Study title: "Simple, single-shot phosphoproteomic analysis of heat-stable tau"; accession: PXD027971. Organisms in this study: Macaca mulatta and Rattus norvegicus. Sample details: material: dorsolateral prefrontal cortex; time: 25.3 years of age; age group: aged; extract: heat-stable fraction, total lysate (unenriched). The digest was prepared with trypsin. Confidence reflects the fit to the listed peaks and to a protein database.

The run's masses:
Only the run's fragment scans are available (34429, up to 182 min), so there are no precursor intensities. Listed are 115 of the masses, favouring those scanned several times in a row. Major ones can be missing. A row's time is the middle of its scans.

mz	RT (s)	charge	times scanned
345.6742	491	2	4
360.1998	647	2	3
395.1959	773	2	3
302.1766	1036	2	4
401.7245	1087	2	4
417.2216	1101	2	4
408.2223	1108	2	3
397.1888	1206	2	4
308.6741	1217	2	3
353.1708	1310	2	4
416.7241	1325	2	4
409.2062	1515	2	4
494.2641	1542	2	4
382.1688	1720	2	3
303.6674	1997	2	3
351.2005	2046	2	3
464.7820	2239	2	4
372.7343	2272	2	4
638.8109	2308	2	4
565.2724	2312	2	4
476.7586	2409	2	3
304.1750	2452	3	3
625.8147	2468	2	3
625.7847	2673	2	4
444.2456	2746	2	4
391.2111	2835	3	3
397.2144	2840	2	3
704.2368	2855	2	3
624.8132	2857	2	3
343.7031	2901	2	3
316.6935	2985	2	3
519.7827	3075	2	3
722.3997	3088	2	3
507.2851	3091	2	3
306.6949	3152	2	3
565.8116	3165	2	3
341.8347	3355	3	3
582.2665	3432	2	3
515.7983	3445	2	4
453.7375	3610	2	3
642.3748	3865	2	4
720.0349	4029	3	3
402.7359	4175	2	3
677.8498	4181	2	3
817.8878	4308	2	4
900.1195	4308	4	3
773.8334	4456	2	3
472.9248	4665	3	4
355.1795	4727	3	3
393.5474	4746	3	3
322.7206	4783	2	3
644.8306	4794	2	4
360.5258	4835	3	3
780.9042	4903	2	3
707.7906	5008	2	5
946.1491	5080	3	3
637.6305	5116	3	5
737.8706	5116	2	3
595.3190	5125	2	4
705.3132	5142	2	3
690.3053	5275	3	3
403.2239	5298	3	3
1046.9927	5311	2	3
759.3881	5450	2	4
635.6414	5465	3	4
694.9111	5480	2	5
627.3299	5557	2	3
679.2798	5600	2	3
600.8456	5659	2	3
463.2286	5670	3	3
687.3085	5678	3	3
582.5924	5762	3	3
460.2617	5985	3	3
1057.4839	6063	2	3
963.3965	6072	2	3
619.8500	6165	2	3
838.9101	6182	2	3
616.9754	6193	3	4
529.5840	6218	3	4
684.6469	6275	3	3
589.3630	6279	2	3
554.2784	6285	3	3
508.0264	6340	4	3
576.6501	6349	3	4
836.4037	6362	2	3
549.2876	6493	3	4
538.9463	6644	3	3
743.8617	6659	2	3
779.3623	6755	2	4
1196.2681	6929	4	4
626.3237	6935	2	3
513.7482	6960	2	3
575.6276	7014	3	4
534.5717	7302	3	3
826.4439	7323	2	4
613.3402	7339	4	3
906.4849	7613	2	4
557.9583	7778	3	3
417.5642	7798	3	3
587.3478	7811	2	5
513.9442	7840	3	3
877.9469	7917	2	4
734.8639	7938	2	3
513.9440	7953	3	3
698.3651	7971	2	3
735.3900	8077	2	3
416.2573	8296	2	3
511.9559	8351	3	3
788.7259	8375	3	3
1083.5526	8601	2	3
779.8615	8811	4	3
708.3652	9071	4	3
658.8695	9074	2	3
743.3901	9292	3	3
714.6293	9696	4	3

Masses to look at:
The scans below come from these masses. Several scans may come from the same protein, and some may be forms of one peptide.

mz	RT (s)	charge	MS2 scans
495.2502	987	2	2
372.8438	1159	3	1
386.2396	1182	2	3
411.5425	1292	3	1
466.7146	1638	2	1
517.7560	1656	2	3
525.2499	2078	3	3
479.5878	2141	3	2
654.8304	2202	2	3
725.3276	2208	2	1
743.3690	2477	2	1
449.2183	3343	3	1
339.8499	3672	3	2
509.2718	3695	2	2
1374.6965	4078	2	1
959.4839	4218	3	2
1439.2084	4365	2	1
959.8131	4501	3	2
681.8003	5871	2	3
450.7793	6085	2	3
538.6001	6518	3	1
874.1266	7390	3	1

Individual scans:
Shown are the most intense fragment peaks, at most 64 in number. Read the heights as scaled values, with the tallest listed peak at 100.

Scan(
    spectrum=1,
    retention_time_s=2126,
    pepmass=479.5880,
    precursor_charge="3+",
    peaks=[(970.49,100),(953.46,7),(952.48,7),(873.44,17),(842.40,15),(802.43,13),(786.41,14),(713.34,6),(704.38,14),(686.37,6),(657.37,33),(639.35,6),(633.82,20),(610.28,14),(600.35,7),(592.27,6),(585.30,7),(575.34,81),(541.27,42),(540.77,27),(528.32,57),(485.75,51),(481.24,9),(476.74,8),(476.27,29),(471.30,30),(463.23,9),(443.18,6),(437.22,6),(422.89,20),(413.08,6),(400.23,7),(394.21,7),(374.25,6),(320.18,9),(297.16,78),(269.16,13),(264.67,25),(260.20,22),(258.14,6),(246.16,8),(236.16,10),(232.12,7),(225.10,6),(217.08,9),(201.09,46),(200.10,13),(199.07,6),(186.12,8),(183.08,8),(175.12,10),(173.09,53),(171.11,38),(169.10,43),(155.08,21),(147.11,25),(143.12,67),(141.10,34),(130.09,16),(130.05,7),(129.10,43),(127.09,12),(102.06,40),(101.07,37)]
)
Ions assigned: 147.11 is y1; 374.25 is y3; 471.30 is y4; 236.16 is y4^2; 528.32 is y5; 264.67 is y5^2; 657.37 is y6; 786.41 is y7; 873.44 is y8; 437.22 is y8^2; 970.49 is y9; 485.75 is y9^2; 585.30 is y11^2; 633.82 is y12^2; 422.89 is y12^3; 171.11 is b2; 129.10 is y1-H2O; 130.09 is y1-NH3; 639.35 is y6-H2O; 320.18 is y6-H2O^2; 952.48 is y9-H2O; 953.46 is y9-NH3; 476.74 is y9-H2O^2; 540.77 is y10-H2O^2; 541.27 is y10-NH3^2; 143.12 is a2; 127.09 is int. GP-CO; 141.10 is int. AP-CO; 155.08 is int. GP; 169.10 is int. AP; 199.07 is int. SE-H2O; 200.10 is int. AQ; 217.08 is int. SE; 297.16 is int. PAQ; 394.21 is int. PAQP; 443.18 is int. PSEE; 481.24 is int. PAQPS; 610.28 is int. PAQPSE; 101.07 is immonium Q; 102.06 is immonium E
Leading candidate: VAPAQPSEEGPARK (99%)
Protein: Eukaryotic translation initiation factor 4B (EIF4B, I0FPS4)

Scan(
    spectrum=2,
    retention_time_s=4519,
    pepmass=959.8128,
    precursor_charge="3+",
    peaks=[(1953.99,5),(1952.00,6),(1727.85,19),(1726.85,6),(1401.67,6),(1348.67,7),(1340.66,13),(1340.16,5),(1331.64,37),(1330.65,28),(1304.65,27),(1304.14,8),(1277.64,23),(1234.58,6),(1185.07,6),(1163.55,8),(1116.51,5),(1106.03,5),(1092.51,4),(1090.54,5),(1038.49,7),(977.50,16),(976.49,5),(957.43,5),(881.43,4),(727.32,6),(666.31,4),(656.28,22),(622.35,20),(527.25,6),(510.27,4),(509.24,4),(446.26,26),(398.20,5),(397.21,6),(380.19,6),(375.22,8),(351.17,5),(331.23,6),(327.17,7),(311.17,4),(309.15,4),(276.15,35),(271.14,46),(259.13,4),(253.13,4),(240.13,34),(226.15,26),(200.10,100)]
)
Ions assigned: 276.15 is y2; 375.22 is y3; 446.26 is y4; 976.49 is y9; 1330.65 is y13; 1401.67 is y14; 1726.85 is y17; 1952.00 is y19; 1304.14 is y26^2; 200.10 is b2; 271.14 is b3; 510.27 is b6; 1116.51 is b23^2; 259.13 is y2-NH3; 253.13 is b3-H2O; 351.17 is b4-NH3; 226.15 is int. PK; 240.13 is int. APA; 311.17 is int. APAA; 327.17 is int. PAAS; 397.21 is int. PVEA; 398.20 is int. PAASA; 527.25 is int. PAASAE; 622.35 is int. PKPVEA
Leading candidate: AQAPAASAEEPKPVEAPAAN(+0.98)SDQTVAVKE (55%); or AQAPAASAEEPKPVEAPAANSDQ(+0.98)TVAVKE (10%)
The fragments leave the site open.
Protein: Brain abundant membrane attached signal protein 1 (BASP1, H9ERL9), if the peptide is right

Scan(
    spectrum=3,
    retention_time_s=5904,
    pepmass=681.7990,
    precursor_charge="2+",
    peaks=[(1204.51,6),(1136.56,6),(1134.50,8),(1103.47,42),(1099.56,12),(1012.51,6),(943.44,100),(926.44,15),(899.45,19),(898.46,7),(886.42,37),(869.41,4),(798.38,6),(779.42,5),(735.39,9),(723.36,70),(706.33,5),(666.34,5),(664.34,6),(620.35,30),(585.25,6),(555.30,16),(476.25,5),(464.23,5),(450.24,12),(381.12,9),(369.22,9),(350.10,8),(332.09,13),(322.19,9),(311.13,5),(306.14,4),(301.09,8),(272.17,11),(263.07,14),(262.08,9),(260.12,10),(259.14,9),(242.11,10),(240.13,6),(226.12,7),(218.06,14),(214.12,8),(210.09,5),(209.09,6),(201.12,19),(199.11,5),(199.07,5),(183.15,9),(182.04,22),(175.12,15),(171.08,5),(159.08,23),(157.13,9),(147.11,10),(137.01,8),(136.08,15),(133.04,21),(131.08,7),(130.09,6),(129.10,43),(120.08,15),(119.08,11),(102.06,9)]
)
Ions assigned: no ion series assigned
Leading candidate: no reliable match

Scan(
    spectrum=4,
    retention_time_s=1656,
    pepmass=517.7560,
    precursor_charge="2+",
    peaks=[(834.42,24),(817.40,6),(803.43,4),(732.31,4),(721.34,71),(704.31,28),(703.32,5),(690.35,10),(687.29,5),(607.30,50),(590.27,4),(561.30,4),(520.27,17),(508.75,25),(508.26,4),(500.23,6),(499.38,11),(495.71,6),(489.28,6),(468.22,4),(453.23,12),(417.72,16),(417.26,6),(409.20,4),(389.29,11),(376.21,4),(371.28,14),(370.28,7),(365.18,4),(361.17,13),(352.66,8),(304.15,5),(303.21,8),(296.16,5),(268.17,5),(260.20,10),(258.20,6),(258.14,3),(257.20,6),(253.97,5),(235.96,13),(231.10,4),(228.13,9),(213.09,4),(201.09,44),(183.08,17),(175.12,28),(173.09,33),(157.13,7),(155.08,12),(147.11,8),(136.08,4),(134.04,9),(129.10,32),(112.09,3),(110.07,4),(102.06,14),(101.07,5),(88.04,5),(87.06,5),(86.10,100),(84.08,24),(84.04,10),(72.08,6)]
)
Ions assigned: 175.12 is y1; 303.21 is y2; 417.26 is y3; 520.27 is y4; 607.30 is y5; 304.15 is y5^2; 721.34 is y6; 361.17 is y6^2; 834.42 is y7; 417.72 is y7^2; 453.23 is y8^2; 201.09 is b2; 590.27 is y5-NH3; 704.31 is y6-NH3; 352.66 is y6-NH3^2; 817.40 is y7-NH3; 409.20 is y7-NH3^2; 183.08 is b2-H2O; 296.16 is b3-H2O; 102.06 is a1; 173.09 is a2; 508.75 is precursor-H2O^2; 228.13 is int. LN; 84.04 is immonium E-H2O; 84.08 is immonium K-NH3; 86.10 is immonium L/I; 87.06 is immonium N; 112.09 is immonium R-NH3
Leading candidate: EALNSCNKR (99%)
Protein: Nucleolin (NCL, H9H3Z4)

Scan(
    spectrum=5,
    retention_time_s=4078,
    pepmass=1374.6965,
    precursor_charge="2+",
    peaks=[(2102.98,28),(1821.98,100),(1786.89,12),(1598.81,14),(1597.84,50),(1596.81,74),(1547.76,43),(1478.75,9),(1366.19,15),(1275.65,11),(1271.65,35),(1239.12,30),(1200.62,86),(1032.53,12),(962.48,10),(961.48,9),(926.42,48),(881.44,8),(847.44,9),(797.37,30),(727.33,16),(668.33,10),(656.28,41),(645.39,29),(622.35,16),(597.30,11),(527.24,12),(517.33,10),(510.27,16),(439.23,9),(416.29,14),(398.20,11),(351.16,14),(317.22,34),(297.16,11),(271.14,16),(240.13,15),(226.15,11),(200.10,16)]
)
Ions assigned: 317.22 is y3; 416.29 is y4; 517.33 is y5; 645.39 is y6; 847.44 is y8; 961.48 is y9; 1032.53 is y10; 1200.62 is y12; 1271.65 is y13; 1596.81 is y16; 1821.98 is y18; 1239.12 is y25^2; 200.10 is b2; 271.14 is b3; 439.23 is b5; 510.27 is b6; 597.30 is b7; 668.33 is b8; 797.37 is b9; 926.42 is b10; 1547.76 is b16; 1786.89 is b19; 2102.98 is b22; 351.16 is b4-NH3; 226.15 is int. PK; 240.13 is int. APA; 297.16 is int. QAP; 398.20 is int. PAASA; 527.24 is int. PAASAE; 622.35 is int. PKPVEA; 962.48 is y9+i
Leading candidate: AQAPAASAEEPKPVEAPAANSDQTVAVK with an M+1 precursor (99%)
Protein: Brain abundant membrane attached signal protein 1 (BASP1, H9ERL9)

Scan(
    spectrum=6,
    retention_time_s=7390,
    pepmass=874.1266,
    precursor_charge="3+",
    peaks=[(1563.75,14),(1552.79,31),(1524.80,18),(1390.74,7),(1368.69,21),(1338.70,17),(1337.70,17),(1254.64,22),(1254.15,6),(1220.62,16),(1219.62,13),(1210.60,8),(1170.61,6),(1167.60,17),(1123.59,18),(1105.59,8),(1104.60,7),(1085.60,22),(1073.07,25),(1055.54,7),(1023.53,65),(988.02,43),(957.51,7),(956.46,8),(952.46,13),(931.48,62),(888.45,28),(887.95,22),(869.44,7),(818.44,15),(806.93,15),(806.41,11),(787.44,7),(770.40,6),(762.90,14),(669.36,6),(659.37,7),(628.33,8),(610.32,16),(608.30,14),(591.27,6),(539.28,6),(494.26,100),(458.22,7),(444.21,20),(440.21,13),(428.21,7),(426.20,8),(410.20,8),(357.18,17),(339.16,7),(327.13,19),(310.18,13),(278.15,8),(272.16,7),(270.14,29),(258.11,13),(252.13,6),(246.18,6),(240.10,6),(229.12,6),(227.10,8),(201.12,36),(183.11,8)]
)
Ions assigned: 310.18 is y2; 494.26 is y4; 608.30 is y5; 818.44 is y7; 1085.60 is y10; 1524.80 is y14; 762.90 is y14^2; 887.95 is y16^2; 931.48 is y17^2; 988.02 is y18^2; 1023.53 is y19^2; 1073.07 is y20^2; 1123.59 is y21^2; 1254.15 is y24^2; 201.12 is b2; 591.27 is y5-NH3; 183.11 is b2-H2O; 270.14 is b3-H2O; 357.18 is b4-H2O; 458.22 is b5-H2O; 628.33 is b7-H2O; 1055.54 is b21-NH3^2; 272.16 is int. TVA; 888.45 is y16^2+i
Leading candidate: LSSSTVAISYSPDRAPLGPLNPSYK (99%)
Protein: MAP7 domain containing 2 (MAP7D2, A0A1D5Q3T0)

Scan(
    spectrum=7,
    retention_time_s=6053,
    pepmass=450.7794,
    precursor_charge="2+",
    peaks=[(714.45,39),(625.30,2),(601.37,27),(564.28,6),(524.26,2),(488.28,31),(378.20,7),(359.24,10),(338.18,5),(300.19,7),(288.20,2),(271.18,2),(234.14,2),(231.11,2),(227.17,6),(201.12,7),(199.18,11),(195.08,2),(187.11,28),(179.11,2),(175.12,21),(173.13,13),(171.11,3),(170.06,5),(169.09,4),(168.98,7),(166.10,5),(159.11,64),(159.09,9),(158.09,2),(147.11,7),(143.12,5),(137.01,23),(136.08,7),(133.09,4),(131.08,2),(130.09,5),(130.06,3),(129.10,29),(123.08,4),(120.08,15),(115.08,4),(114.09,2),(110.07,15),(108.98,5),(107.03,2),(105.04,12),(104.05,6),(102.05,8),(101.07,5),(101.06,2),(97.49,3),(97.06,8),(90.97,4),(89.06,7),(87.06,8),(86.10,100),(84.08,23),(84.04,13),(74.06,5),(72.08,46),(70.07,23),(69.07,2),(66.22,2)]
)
Ions assigned: 175.12 is y1; 288.20 is y2; 359.24 is y3; 488.28 is y4; 601.37 is y5; 714.45 is y6; 187.11 is b2; 300.19 is b3; 158.09 is y1-NH3; 271.18 is y2-NH3; 159.11 is a2; 199.18 is int. LL-CO; 227.17 is int. LL; 72.08 is immonium V; 84.04 is immonium E-H2O; 86.10 is immonium L/I; 102.05 is immonium E
Leading candidate: SVLLEAIR (99%)
Protein: Wiskott-Aldrich syndrome protein family member (WASF1, G7MQW9)

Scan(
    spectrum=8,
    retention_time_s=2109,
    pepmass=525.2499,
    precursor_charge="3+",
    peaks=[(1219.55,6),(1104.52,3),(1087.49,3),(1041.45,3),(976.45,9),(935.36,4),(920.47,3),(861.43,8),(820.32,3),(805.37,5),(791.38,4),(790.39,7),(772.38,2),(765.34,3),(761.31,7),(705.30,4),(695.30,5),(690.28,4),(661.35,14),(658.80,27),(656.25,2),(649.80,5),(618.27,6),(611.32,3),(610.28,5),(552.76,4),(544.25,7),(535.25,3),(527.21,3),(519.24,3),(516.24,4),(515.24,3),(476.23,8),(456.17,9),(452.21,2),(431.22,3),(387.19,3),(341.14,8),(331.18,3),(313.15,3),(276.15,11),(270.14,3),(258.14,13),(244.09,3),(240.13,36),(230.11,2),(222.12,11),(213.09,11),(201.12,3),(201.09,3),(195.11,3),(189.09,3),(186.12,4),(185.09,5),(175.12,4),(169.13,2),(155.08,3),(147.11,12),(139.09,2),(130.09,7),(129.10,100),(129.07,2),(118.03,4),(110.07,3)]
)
Ions assigned: 147.11 is y1; 276.15 is y2; 476.23 is y4; 661.35 is y6; 331.18 is y6^2; 790.39 is y7; 861.43 is y8; 431.22 is y8^2; 976.45 is y9; 1104.52 is y10; 552.76 is y10^2; 1219.55 is y11; 610.28 is y11^2; 658.80 is y12^2; 258.14 is b2; 649.80 is b12^2; 129.10 is y1-H2O; 130.09 is y1-NH3; 387.19 is y3-H2O; 772.38 is y7-H2O; 1087.49 is y10-NH3; 544.25 is y10-NH3^2; 240.13 is b2-H2O; 452.21 is b4-H2O; 695.30 is b6-H2O; 519.24 is precursor-H2O^3; 185.09 is int. PD-CO; 186.12 is int. GK; 201.09 is int. AE; 213.09 is int. PD; 244.09 is int. DQ; 341.14 is int. PDQ; 456.17 is int. PDQD; 527.21 is int. PDQDA; 656.25 is int. PDQDAE
Leading candidate: EKPDQDAEGKAEEK (99%)
Protein: Brain abundant membrane attached signal protein 1 (BASP1, H9ERL9)

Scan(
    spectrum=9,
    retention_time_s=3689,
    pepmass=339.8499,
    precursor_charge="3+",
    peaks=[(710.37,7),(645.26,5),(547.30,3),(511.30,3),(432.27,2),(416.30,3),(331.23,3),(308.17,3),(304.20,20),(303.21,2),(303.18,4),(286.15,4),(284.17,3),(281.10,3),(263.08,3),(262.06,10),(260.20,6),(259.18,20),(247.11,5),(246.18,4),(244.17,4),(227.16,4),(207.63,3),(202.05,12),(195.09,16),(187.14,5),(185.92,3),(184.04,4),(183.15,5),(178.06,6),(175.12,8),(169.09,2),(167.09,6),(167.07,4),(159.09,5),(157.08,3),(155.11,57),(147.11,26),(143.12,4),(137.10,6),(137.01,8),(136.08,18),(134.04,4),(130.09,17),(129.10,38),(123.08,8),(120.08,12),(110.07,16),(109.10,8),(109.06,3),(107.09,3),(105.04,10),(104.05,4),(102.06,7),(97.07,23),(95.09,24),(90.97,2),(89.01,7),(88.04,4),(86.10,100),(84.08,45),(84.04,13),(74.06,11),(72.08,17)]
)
Ions assigned: 147.11 is y1; 74.06 is y1^2; 260.20 is y2; 331.23 is y3; 547.30 is y5; 710.37 is y6; 308.17 is b3; 129.10 is y1-H2O; 130.09 is y1-NH3; 143.12 is a2; 84.08 is immonium K-NH3; 86.10 is immonium L/I; 88.04 is immonium D; 110.07 is immonium H; 136.08 is immonium Y
Leading candidate: LGHYTDAIK (99%)
Protein: Small glutamine-rich tetratricopeptide repeat-containing protein beta (SGTB, F6WDT2)

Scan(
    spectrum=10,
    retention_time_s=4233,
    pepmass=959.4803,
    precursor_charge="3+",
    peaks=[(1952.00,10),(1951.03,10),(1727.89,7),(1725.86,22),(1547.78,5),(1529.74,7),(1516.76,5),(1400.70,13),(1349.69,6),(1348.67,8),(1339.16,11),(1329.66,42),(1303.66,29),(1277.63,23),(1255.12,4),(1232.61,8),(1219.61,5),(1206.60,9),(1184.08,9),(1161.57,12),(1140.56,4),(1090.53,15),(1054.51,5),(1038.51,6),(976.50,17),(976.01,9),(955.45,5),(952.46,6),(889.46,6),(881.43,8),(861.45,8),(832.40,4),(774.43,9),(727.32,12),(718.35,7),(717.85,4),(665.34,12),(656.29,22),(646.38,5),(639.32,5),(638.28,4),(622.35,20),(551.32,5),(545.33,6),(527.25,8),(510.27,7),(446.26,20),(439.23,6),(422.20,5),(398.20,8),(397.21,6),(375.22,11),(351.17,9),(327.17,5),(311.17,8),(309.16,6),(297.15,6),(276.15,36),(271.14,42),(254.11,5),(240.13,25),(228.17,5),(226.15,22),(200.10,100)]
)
Ions assigned: 276.15 is y2; 375.22 is y3; 446.26 is y4; 545.33 is y5; 646.38 is y6; 774.43 is y7; 889.46 is y8; 976.50 is y9; 1090.53 is y10; 1161.57 is y11; 1232.61 is y12; 1329.66 is y13; 665.34 is y13^2; 1400.70 is y14; 1529.74 is y15; 1725.86 is y17; 1951.03 is y19; 976.01 is y19^2; 1140.56 is y22^2; 1184.08 is y23^2; 1219.61 is y24^2; 1255.12 is y25^2; 1303.66 is y26^2; 1339.16 is y27^2; 200.10 is b2; 271.14 is b3; 439.23 is b5; 510.27 is b6; 1547.78 is b16; 254.11 is b3-NH3; 351.17 is b4-NH3; 422.20 is b5-NH3; 226.15 is int. PK; 228.17 is int. VK; 240.13 is int. APA; 297.15 is int. QAP; 311.17 is int. APAA; 327.17 is int. PAAS; 397.21 is int. PVEA; 398.20 is int. PAASA; 527.25 is int. PAASAE; 551.32 is int. PKPVE; 622.35 is int. PKPVEA
Leading candidate: AQAPAASAEEPKPVEAPAANSDQTVAVKE (99%)
Protein: Brain abundant membrane attached signal protein 1 (BASP1, H9ERL9)

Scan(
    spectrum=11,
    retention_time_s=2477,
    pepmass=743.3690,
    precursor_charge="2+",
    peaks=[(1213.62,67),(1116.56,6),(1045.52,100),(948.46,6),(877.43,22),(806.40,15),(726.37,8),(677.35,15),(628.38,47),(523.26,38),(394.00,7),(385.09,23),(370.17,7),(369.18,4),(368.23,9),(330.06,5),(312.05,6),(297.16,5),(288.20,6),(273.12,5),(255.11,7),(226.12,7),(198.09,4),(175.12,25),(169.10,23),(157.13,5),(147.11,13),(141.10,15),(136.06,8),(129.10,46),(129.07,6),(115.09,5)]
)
Ions assigned: 175.12 is y1; 288.20 is y2; 677.35 is y6; 806.40 is y7; 877.43 is y8; 948.46 is y9; 1045.52 is y10; 523.26 is y10^2; 1116.56 is y11; 1213.62 is y12; 273.12 is b3; 370.17 is b4; 255.11 is b3-H2O; 141.10 is int. PA-CO; 169.10 is int. PA; 226.12 is int. QP; 297.16 is int. QPA; 369.18 is int. PAAE
Leading candidate: GSQPAPAAESQSSLR (99%)
Protein: Erythrocyte membrane protein band 4.1 like 2 (EPB41L2, F7BWK5)

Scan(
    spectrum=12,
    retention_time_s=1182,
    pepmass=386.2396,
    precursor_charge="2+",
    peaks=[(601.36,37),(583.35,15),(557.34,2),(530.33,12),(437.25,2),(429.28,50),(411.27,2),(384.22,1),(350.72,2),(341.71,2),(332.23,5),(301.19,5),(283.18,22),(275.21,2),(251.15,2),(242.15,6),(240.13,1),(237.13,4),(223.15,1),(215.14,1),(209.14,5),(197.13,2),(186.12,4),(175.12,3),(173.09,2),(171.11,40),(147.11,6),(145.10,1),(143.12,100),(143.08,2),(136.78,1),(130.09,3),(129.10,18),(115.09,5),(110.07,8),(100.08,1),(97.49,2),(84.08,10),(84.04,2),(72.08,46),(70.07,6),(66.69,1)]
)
Ions assigned: 147.11 is y1; 275.21 is y2; 332.23 is y3; 429.28 is y4; 215.14 is y4^2; 530.33 is y5; 601.36 is y6; 301.19 is y6^2; 350.72 is y7^2; 171.11 is b2; 242.15 is b3; 129.10 is y1-H2O; 130.09 is y1-NH3; 583.35 is y6-H2O; 341.71 is y7-H2O^2; 143.12 is a2; 145.10 is int. AT-CO; 173.09 is int. AT; 186.12 is int. GK; 283.18 is int. PGK; 384.22 is int. TPGK; 70.07 is immonium P; 72.08 is immonium V; 84.08 is immonium K-NH3
Leading candidate: AVATPGKK (99%)
Protein: Nucleolin (NCL, H9H3Z4)

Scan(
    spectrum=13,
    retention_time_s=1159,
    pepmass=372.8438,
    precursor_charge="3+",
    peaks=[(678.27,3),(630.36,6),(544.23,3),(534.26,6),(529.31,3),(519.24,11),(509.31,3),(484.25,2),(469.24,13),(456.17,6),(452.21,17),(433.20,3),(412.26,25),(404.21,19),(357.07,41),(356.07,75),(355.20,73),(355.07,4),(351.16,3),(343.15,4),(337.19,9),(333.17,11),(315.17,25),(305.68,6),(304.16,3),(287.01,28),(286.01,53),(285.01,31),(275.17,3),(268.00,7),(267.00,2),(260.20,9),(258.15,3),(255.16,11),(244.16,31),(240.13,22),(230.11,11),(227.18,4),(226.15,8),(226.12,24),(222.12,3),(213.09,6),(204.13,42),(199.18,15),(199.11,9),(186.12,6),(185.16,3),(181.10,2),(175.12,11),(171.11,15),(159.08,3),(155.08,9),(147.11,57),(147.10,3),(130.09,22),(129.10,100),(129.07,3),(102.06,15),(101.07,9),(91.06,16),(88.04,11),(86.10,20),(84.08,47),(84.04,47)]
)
Compared with scan 8, the neutral mass is about 457.22 Da lighter. Recurring here: that scan's b2 and y1. Moved by the same mass: that scan's y6 to 204.13 (y2 here), y7 to 333.17 (y3 here), y8 to 404.21 (y4 here), y9 to 519.24 (y5 here).
Ions assigned: 147.11 is y1; 204.13 is y2; 333.17 is y3; 404.21 is y4; 519.24 is y5; 258.15 is b2; 355.20 is b3; 129.10 is y1-H2O; 130.09 is y1-NH3; 186.12 is y2-H2O; 315.17 is y3-H2O; 240.13 is b2-H2O; 337.19 is b3-H2O; 452.21 is b4-H2O; 102.06 is a1; 456.17 is int. PDQD; 469.24 is int. KPDQ; 84.04 is immonium E-H2O; 84.08 is immonium K-NH3; 88.04 is immonium D; 101.07 is immonium Q
Leading candidate: EKPDQDAEGK (99%)
Protein: Brain abundant membrane attached signal protein 1 (BASP1, H9ERL9)

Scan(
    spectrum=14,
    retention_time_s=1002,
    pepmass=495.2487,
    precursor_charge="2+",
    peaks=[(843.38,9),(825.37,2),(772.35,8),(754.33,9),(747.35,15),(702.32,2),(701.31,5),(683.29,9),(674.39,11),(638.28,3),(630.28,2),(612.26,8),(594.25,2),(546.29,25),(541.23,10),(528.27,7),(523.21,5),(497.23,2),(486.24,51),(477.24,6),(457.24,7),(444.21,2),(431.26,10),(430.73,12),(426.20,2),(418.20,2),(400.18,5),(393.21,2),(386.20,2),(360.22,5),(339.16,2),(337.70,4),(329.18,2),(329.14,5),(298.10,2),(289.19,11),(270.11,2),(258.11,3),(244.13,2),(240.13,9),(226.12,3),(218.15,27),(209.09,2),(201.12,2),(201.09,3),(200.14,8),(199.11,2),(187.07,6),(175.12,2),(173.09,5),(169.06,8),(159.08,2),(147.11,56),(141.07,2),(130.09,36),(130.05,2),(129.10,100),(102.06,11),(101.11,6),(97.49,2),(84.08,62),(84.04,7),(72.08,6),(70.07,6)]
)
Ions assigned: 147.11 is y1; 218.15 is y2; 289.19 is y3; 360.22 is y4; 431.26 is y5; 546.29 is y6; 674.39 is y7; 337.70 is y7^2; 430.73 is y9^2; 187.07 is b2; 444.21 is b4; 630.28 is b6; 701.31 is b7; 772.35 is b8; 843.38 is b9; 129.10 is y1-H2O; 130.09 is y1-NH3; 200.14 is y2-H2O; 201.12 is y2-NH3; 528.27 is y6-H2O; 329.18 is y7-NH3^2; 393.21 is y8-H2O^2; 169.06 is b2-H2O; 298.10 is b3-H2O; 426.20 is b4-H2O; 541.23 is b5-H2O; 612.26 is b6-H2O; 683.29 is b7-H2O; 754.33 is b8-H2O; 825.37 is b9-H2O; 102.06 is a1; 159.08 is a2; 486.24 is precursor-H2O^2; 244.13 is int. KD; 258.11 is int. DAA; 329.14 is int. DAAA; 386.20 is int. KDAA; 84.04 is immonium E-H2O; 84.08 is immonium K-NH3; 101.11 is immonium K
Leading candidate: EGEKDAAAAK (99%)
Protein: Brain abundant membrane attached signal protein 1 (BASP1, H9ERL9)

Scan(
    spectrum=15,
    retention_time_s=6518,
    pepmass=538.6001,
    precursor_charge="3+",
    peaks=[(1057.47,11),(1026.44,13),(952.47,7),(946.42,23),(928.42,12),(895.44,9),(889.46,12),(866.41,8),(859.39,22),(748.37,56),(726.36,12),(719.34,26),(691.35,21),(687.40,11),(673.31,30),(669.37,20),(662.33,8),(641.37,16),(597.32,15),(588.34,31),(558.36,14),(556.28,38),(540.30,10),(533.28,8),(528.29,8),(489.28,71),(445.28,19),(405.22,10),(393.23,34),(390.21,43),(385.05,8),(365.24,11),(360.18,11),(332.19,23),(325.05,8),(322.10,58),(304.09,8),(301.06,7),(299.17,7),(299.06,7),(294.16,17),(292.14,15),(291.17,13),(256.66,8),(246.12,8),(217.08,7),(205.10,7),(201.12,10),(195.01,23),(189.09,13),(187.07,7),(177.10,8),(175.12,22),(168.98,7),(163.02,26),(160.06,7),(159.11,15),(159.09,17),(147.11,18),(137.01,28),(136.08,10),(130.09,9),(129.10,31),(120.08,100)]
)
Ions assigned: 175.12 is y1; 390.21 is y3; 489.28 is y4; 588.34 is y5; 691.35 is y6; 748.37 is y7; 895.44 is y8; 952.47 is y9; 292.14 is b3; 405.22 is b4; 533.28 is b5; 662.33 is b6; 719.34 is b7; 360.18 is b7^2; 866.41 is b8; 1026.44 is b10; 120.08 is immonium F
Leading candidate: PGHLQEGFGCVVTNR (99%)
Protein: Hyaluronan/mRNA-binding protein domain-containing protein (EGK_00864, G7MHJ1)

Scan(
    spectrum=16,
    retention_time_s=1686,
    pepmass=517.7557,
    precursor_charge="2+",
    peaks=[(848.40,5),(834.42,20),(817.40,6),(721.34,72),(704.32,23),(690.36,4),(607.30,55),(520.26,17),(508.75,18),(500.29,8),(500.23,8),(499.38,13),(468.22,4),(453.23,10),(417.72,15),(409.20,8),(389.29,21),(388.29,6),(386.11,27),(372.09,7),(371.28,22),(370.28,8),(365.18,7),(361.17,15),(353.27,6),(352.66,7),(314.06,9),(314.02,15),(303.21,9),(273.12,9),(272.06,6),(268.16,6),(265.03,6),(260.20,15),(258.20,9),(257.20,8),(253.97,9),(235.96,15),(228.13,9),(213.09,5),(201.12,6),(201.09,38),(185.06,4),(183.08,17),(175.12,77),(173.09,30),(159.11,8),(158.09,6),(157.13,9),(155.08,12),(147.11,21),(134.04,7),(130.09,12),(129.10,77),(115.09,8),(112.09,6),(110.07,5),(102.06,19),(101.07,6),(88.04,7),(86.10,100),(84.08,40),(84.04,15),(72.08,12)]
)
The same precursor as scan 4. Recurring here: that scan's y2, y4, y5, y6, y6^2, y7, y7^2 and y8^2.
Ions assigned: 175.12 is y1; 303.21 is y2; 520.26 is y4; 607.30 is y5; 721.34 is y6; 361.17 is y6^2; 834.42 is y7; 417.72 is y7^2; 453.23 is y8^2; 201.09 is b2; 158.09 is y1-NH3; 704.32 is y6-NH3; 352.66 is y6-NH3^2; 817.40 is y7-NH3; 409.20 is y7-NH3^2; 183.08 is b2-H2O; 102.06 is a1; 173.09 is a2; 508.75 is precursor-H2O^2; 228.13 is int. LN; 84.04 is immonium E-H2O; 84.08 is immonium K-NH3; 86.10 is immonium L/I; 112.09 is immonium R-NH3
Leading candidate: EALNSCNKR (99%)
Protein: Nucleolin (NCL, H9H3Z4)

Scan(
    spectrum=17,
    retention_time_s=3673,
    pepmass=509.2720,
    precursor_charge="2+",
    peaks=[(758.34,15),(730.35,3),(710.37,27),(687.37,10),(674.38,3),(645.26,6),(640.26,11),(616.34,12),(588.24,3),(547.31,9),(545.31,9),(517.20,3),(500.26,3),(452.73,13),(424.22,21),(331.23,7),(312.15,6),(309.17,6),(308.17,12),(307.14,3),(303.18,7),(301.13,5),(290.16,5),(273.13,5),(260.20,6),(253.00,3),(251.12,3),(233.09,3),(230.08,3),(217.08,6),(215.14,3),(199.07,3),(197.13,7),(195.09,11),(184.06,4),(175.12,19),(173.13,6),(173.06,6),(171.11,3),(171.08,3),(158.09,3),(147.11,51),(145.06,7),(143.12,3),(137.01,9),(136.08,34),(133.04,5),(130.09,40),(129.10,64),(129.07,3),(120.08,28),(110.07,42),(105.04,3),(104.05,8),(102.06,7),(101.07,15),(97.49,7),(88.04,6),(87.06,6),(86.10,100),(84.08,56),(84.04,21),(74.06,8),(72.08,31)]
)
Same neutral mass as scan 9, in a different charge state and at about the same time. The peaks in common include scan 9's b3, y1, y2, y3, y5 and y6.
Ions assigned: 147.11 is y1; 260.20 is y2; 331.23 is y3; 547.31 is y5; 710.37 is y6; 424.22 is y7^2; 452.73 is y8^2; 171.11 is b2; 308.17 is b3; 758.34 is b7; 129.10 is y1-H2O; 130.09 is y1-NH3; 290.16 is b3-H2O; 143.12 is a2; 730.35 is a7; 195.09 is int. GH; 199.07 is int. TD-H2O; 217.08 is int. TD; 273.13 is int. HY-CO; 301.13 is int. HY; 517.20 is int. HYTD; 74.06 is immonium T; 84.08 is immonium K-NH3; 86.10 is immonium L/I; 88.04 is immonium D; 110.07 is immonium H; 136.08 is immonium Y
Leading candidate: LGHYTDAIK (99%)
Protein: Small glutamine-rich tetratricopeptide repeat-containing protein beta (SGTB, F6WDT2)

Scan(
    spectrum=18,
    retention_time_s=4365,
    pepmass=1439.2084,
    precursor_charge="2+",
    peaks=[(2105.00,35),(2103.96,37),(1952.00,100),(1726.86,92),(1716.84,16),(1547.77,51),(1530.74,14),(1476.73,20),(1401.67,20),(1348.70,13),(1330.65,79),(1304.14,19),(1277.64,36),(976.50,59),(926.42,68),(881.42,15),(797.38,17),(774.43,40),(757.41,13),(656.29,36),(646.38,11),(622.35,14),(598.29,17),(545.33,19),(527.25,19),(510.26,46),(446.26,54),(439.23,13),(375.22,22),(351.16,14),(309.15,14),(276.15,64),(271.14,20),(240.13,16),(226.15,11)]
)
Against scan 10, the neutral mass is about 0.98 Da heavier. Recurring here: scan 10's b16, y2, y3, y4, y5, y6, y7 and y9. Moved by the same mass: scan 10's y13 to 1330.65, y14 to 1401.67, y15 to 1530.74, y17 to 1726.86, y19 to 1952.00.
Ions assigned: 276.15 is y2; 375.22 is y3; 446.26 is y4; 545.33 is y5; 646.38 is y6; 774.43 is y7; 976.50 is y9; 1330.65 is y13; 1401.67 is y14; 1530.74 is y15; 1726.86 is y17; 1952.00 is y19; 1304.14 is y26^2; 271.14 is b3; 439.23 is b5; 510.26 is b6; 797.38 is b9; 926.42 is b10; 1476.73 is b15; 1547.77 is b16; 2103.96 is b22; 757.41 is y7-NH3; 351.16 is b4-NH3; 226.15 is int. PK; 240.13 is int. APA; 527.25 is int. PAASAE; 622.35 is int. PKPVEA
Leading candidate: AQAPAASAEEPKPVEAPAAN(+0.98)SDQTVAVKE (90%)
Protein: Brain abundant membrane attached signal protein 1 (BASP1, H9ERL9)

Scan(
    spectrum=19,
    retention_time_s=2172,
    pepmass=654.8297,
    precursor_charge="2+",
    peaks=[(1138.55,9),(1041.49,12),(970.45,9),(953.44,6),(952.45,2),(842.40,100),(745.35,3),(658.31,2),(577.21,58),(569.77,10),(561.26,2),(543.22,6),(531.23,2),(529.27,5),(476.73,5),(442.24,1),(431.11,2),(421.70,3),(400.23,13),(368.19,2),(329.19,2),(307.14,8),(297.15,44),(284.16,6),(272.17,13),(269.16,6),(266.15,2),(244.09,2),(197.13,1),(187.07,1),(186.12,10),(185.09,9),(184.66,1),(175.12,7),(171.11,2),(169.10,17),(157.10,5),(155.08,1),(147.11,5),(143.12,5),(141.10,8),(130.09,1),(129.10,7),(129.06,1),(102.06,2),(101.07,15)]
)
Relative to scan 1, this peptide measures about 128.10 Da lighter. Recurring here: scan 1's b2. Moved by the same mass: that scan's y5 to 400.23 (y4 here), y6 to 529.27 (y5 here), y7 to 658.31 (y6 here), y8 to 745.35 (y7 here), y9 to 842.40 (y8 here).
Ions assigned: 175.12 is y1; 400.23 is y4; 529.27 is y5; 658.31 is y6; 745.35 is y7; 842.40 is y8; 421.70 is y8^2; 970.45 is y9; 1041.49 is y10; 1138.55 is y11; 569.77 is y11^2; 171.11 is b2; 952.45 is y9-H2O; 953.44 is y9-NH3; 476.73 is y9-H2O^2; 561.26 is y11-NH3^2; 143.12 is a2; 141.10 is int. AP-CO; 155.08 is int. GP; 157.10 is int. PS-CO; 169.10 is int. AP; 185.09 is int. PS; 187.07 is int. EG; 297.15 is int. PAQ; 368.19 is int. APAQ; 101.07 is immonium Q; 102.06 is immonium E
Leading candidate: VAPAQPSEEGPAR (99%)
Protein: Eukaryotic translation initiation factor 4B (EIF4B, I0FPS4)

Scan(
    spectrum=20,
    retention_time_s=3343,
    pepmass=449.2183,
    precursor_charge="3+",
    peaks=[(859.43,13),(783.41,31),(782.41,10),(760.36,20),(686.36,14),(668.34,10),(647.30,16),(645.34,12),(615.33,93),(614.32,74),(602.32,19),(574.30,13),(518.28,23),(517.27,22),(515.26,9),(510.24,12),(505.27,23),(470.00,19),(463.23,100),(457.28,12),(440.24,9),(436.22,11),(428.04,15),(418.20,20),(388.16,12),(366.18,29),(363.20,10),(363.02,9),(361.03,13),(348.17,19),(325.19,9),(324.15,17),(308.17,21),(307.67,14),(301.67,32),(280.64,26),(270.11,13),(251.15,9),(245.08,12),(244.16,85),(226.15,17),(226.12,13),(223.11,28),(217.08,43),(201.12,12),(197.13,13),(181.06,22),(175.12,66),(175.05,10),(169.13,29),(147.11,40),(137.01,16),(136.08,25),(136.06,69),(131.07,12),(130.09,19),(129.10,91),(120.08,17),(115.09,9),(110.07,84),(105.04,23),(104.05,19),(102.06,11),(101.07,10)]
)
Ions assigned: 147.11 is y1; 244.16 is y2; 457.28 is y4; 645.34 is y6; 760.36 is y7; 859.43 is y8; 245.08 is b2; 129.10 is y1-H2O; 130.09 is y1-NH3; 226.15 is y2-H2O; 440.24 is y4-NH3; 217.08 is a2; 102.06 is immonium E; 104.05 is immonium M
Leading candidate: DENKVDGMNVPK (99%)
Protein: Eukaryotic translation initiation factor 4B (EIF4B, I0FPS4)
Another precursor seems to contribute: HIDPPPAPVQDR, 3+, precursor 447.90. Ions: 175.12 is y1; 251.15 is b2; 366.18 is b3; 418.20 is y3; 463.23 is b4; 517.27 is y4; 614.32 is y5

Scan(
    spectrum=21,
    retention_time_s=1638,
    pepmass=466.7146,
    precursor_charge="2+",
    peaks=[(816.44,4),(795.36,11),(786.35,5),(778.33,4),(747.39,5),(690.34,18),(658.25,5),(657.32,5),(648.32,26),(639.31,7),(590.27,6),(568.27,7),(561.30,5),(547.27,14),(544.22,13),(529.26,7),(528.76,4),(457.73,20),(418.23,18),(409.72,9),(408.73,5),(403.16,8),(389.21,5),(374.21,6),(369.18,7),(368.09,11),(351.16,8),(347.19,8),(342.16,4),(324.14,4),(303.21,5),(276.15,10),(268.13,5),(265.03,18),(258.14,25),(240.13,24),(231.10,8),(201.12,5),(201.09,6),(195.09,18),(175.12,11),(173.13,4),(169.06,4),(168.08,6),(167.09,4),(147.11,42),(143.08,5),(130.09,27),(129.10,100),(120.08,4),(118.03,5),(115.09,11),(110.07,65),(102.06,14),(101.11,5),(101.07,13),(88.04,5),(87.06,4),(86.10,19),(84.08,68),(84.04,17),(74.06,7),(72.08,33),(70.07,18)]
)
Ions assigned: 147.11 is y1; 389.21 is y3; 795.36 is y7; 195.09 is b2; 342.16 is b3; 658.25 is b6; 129.10 is y1-H2O; 130.09 is y1-NH3; 258.14 is y2-NH3; 778.33 is y7-NH3; 324.14 is b3-H2O; 167.09 is a2; 84.04 is immonium Q-NH3; 84.08 is immonium K-NH3; 87.06 is immonium N; 88.04 is immonium D; 101.07 is immonium Q; 101.11 is immonium K; 110.07 is immonium H; 120.08 is immonium F
Leading candidate: HGFSDNQK (99%)
Protein: PEST proteolytic signal-containing nuclear protein (PCNP, F6R4G2)
Another precursor seems to contribute: QGVTEAAEK, 2+, precursor 466.74. Ions: 276.15 is y2; 347.19 is y3; 418.23 is y4; 547.27 is y5; 648.32 is y6; 657.32 is b7; 747.39 is y7

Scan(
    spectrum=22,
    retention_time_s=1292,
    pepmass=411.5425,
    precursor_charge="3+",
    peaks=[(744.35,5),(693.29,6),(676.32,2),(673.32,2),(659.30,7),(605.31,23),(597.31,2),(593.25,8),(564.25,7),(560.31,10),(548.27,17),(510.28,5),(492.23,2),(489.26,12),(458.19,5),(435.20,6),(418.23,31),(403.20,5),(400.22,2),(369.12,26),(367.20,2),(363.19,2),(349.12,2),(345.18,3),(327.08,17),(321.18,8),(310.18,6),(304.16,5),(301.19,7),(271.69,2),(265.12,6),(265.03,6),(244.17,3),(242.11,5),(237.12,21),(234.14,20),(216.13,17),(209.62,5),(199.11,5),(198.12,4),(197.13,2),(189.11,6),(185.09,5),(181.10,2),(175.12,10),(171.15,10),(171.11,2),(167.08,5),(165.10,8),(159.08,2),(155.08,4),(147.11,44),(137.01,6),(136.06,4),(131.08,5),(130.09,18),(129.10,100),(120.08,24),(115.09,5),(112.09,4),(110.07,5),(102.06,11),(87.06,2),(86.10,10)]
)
Ions assigned: 147.11 is y1; 234.14 is y2; 321.18 is y3; 418.23 is y4; 209.62 is y4^2; 489.26 is y5; 560.31 is y6; 345.18 is y7^2; 216.13 is b2; 673.32 is b7; 744.35 is b8; 129.10 is y1-H2O; 130.09 is y1-NH3; 400.22 is y4-H2O; 198.12 is b2-H2O; 199.11 is b2-NH3; 242.11 is int. PGS; 458.19 is int. PGSSE; 102.06 is immonium E
Leading candidate: SKPGSSEAAPSSK (99%)
Protein: Brain abundant membrane attached signal protein 1 (BASP1, H9ERL9)

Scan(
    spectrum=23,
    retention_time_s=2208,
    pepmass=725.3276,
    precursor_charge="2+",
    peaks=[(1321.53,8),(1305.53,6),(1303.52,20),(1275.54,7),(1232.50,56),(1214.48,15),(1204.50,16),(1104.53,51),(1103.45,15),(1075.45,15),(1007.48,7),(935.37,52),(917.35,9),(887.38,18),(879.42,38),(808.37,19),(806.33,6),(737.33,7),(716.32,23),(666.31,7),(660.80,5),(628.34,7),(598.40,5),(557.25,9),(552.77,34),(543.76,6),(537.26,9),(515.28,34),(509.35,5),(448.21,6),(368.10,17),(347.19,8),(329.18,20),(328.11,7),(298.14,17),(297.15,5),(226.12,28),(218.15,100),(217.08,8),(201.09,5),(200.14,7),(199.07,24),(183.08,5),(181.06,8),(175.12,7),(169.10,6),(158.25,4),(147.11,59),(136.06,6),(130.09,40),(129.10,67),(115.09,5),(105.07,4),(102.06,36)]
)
Ions assigned: 147.11 is y1; 218.15 is y2; 347.19 is y3; 515.28 is y5; 666.31 is y6; 737.33 is y7; 808.37 is y8; 879.42 is y9; 1007.48 is y10; 1104.53 is y11; 552.77 is y11^2; 660.80 is y13^2; 217.08 is b2; 935.37 is b9; 1103.45 is b11; 1232.50 is b12; 1303.52 is b13; 129.10 is y1-H2O; 130.09 is y1-NH3; 200.14 is y2-H2O; 329.18 is y3-H2O; 543.76 is y11-H2O^2; 199.07 is b2-H2O; 328.11 is b3-H2O; 917.35 is b9-H2O; 1214.48 is b12-H2O; 102.06 is a1; 1204.50 is a12; 1275.54 is a13; 716.32 is precursor-H2O^2; 169.10 is int. PA; 183.08 is int. AE-H2O; 201.09 is int. AE; 226.12 is int. PQ; 297.15 is int. PQA; 298.14 is int. PAE
Leading candidate: ESEPQAAAEPAEAK + a sodium ion in place of a proton (+21.982 Da) (site open) (90%)
Protein: Brain abundant membrane attached signal protein 1 (BASP1, H9ERL9)

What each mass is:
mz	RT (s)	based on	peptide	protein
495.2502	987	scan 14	EGEKDAAAAK	BASP1
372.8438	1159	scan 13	EKPDQDAEGK	BASP1
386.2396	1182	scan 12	AVATPGKK	NCL
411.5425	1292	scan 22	SKPGSSEAAPSSK	BASP1
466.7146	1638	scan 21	HGFSDNQK	PCNP
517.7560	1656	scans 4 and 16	EALNSCNKR	NCL
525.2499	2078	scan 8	EKPDQDAEGKAEEK	BASP1
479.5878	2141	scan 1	VAPAQPSEEGPARK	EIF4B
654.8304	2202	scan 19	VAPAQPSEEGPAR	EIF4B
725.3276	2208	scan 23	ESEPQAAAEPAEAK, carrying a sodium ion in place of a proton (+21.982 Da) at an undetermined site	BASP1
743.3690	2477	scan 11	GSQPAPAAESQSSLR	EPB41L2
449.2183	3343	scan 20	DENKVDGMNVPK	EIF4B
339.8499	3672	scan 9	LGHYTDAIK	SGTB
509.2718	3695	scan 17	LGHYTDAIK	SGTB
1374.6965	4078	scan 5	AQAPAASAEEPKPVEAPAANSDQTVAVK with an M+1 precursor	BASP1
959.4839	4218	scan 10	AQAPAASAEEPKPVEAPAANSDQTVAVKE	BASP1
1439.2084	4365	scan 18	AQAPAASAEEPKPVEAPAAN(+0.98)SDQTVAVKE	BASP1
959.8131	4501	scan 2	AQAPAASAEEPKPVEAPAAN(+0.98)SDQTVAVKE (uncertain)	BASP1, if the peptide is right
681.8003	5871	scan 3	unknown	-
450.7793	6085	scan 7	SVLLEAIR	WASF1
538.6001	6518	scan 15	PGHLQEGFGCVVTNR	Hyaluronan/mRNA-binding protein domain-containing protein (G7MHJ1)
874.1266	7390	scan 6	LSSSTVAISYSPDRAPLGPLNPSYK	MAP7D2

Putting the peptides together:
- Scans 1, 19 and 20: 3 peptides of Eukaryotic translation initiation factor 4B (EIF4B, I0FPS4). These scans cover residues 513-538 of its 612 residues.
- Scans 4, 12 and 16: 2 peptides of Nucleolin (NCL, H9H3Z4). These scans cover residues 103-110 and 539-547 of its 711 residues.
- Scans 5, 8, 10, 13, 14, 18, 22 and 23: 7 peptides of Brain abundant membrane attached signal protein 1 (BASP1, H9ERL9). These scans cover residues 39-52, 56-79, 172-184 and 199-227 of its 227 residues. Scan 2 may belong here too.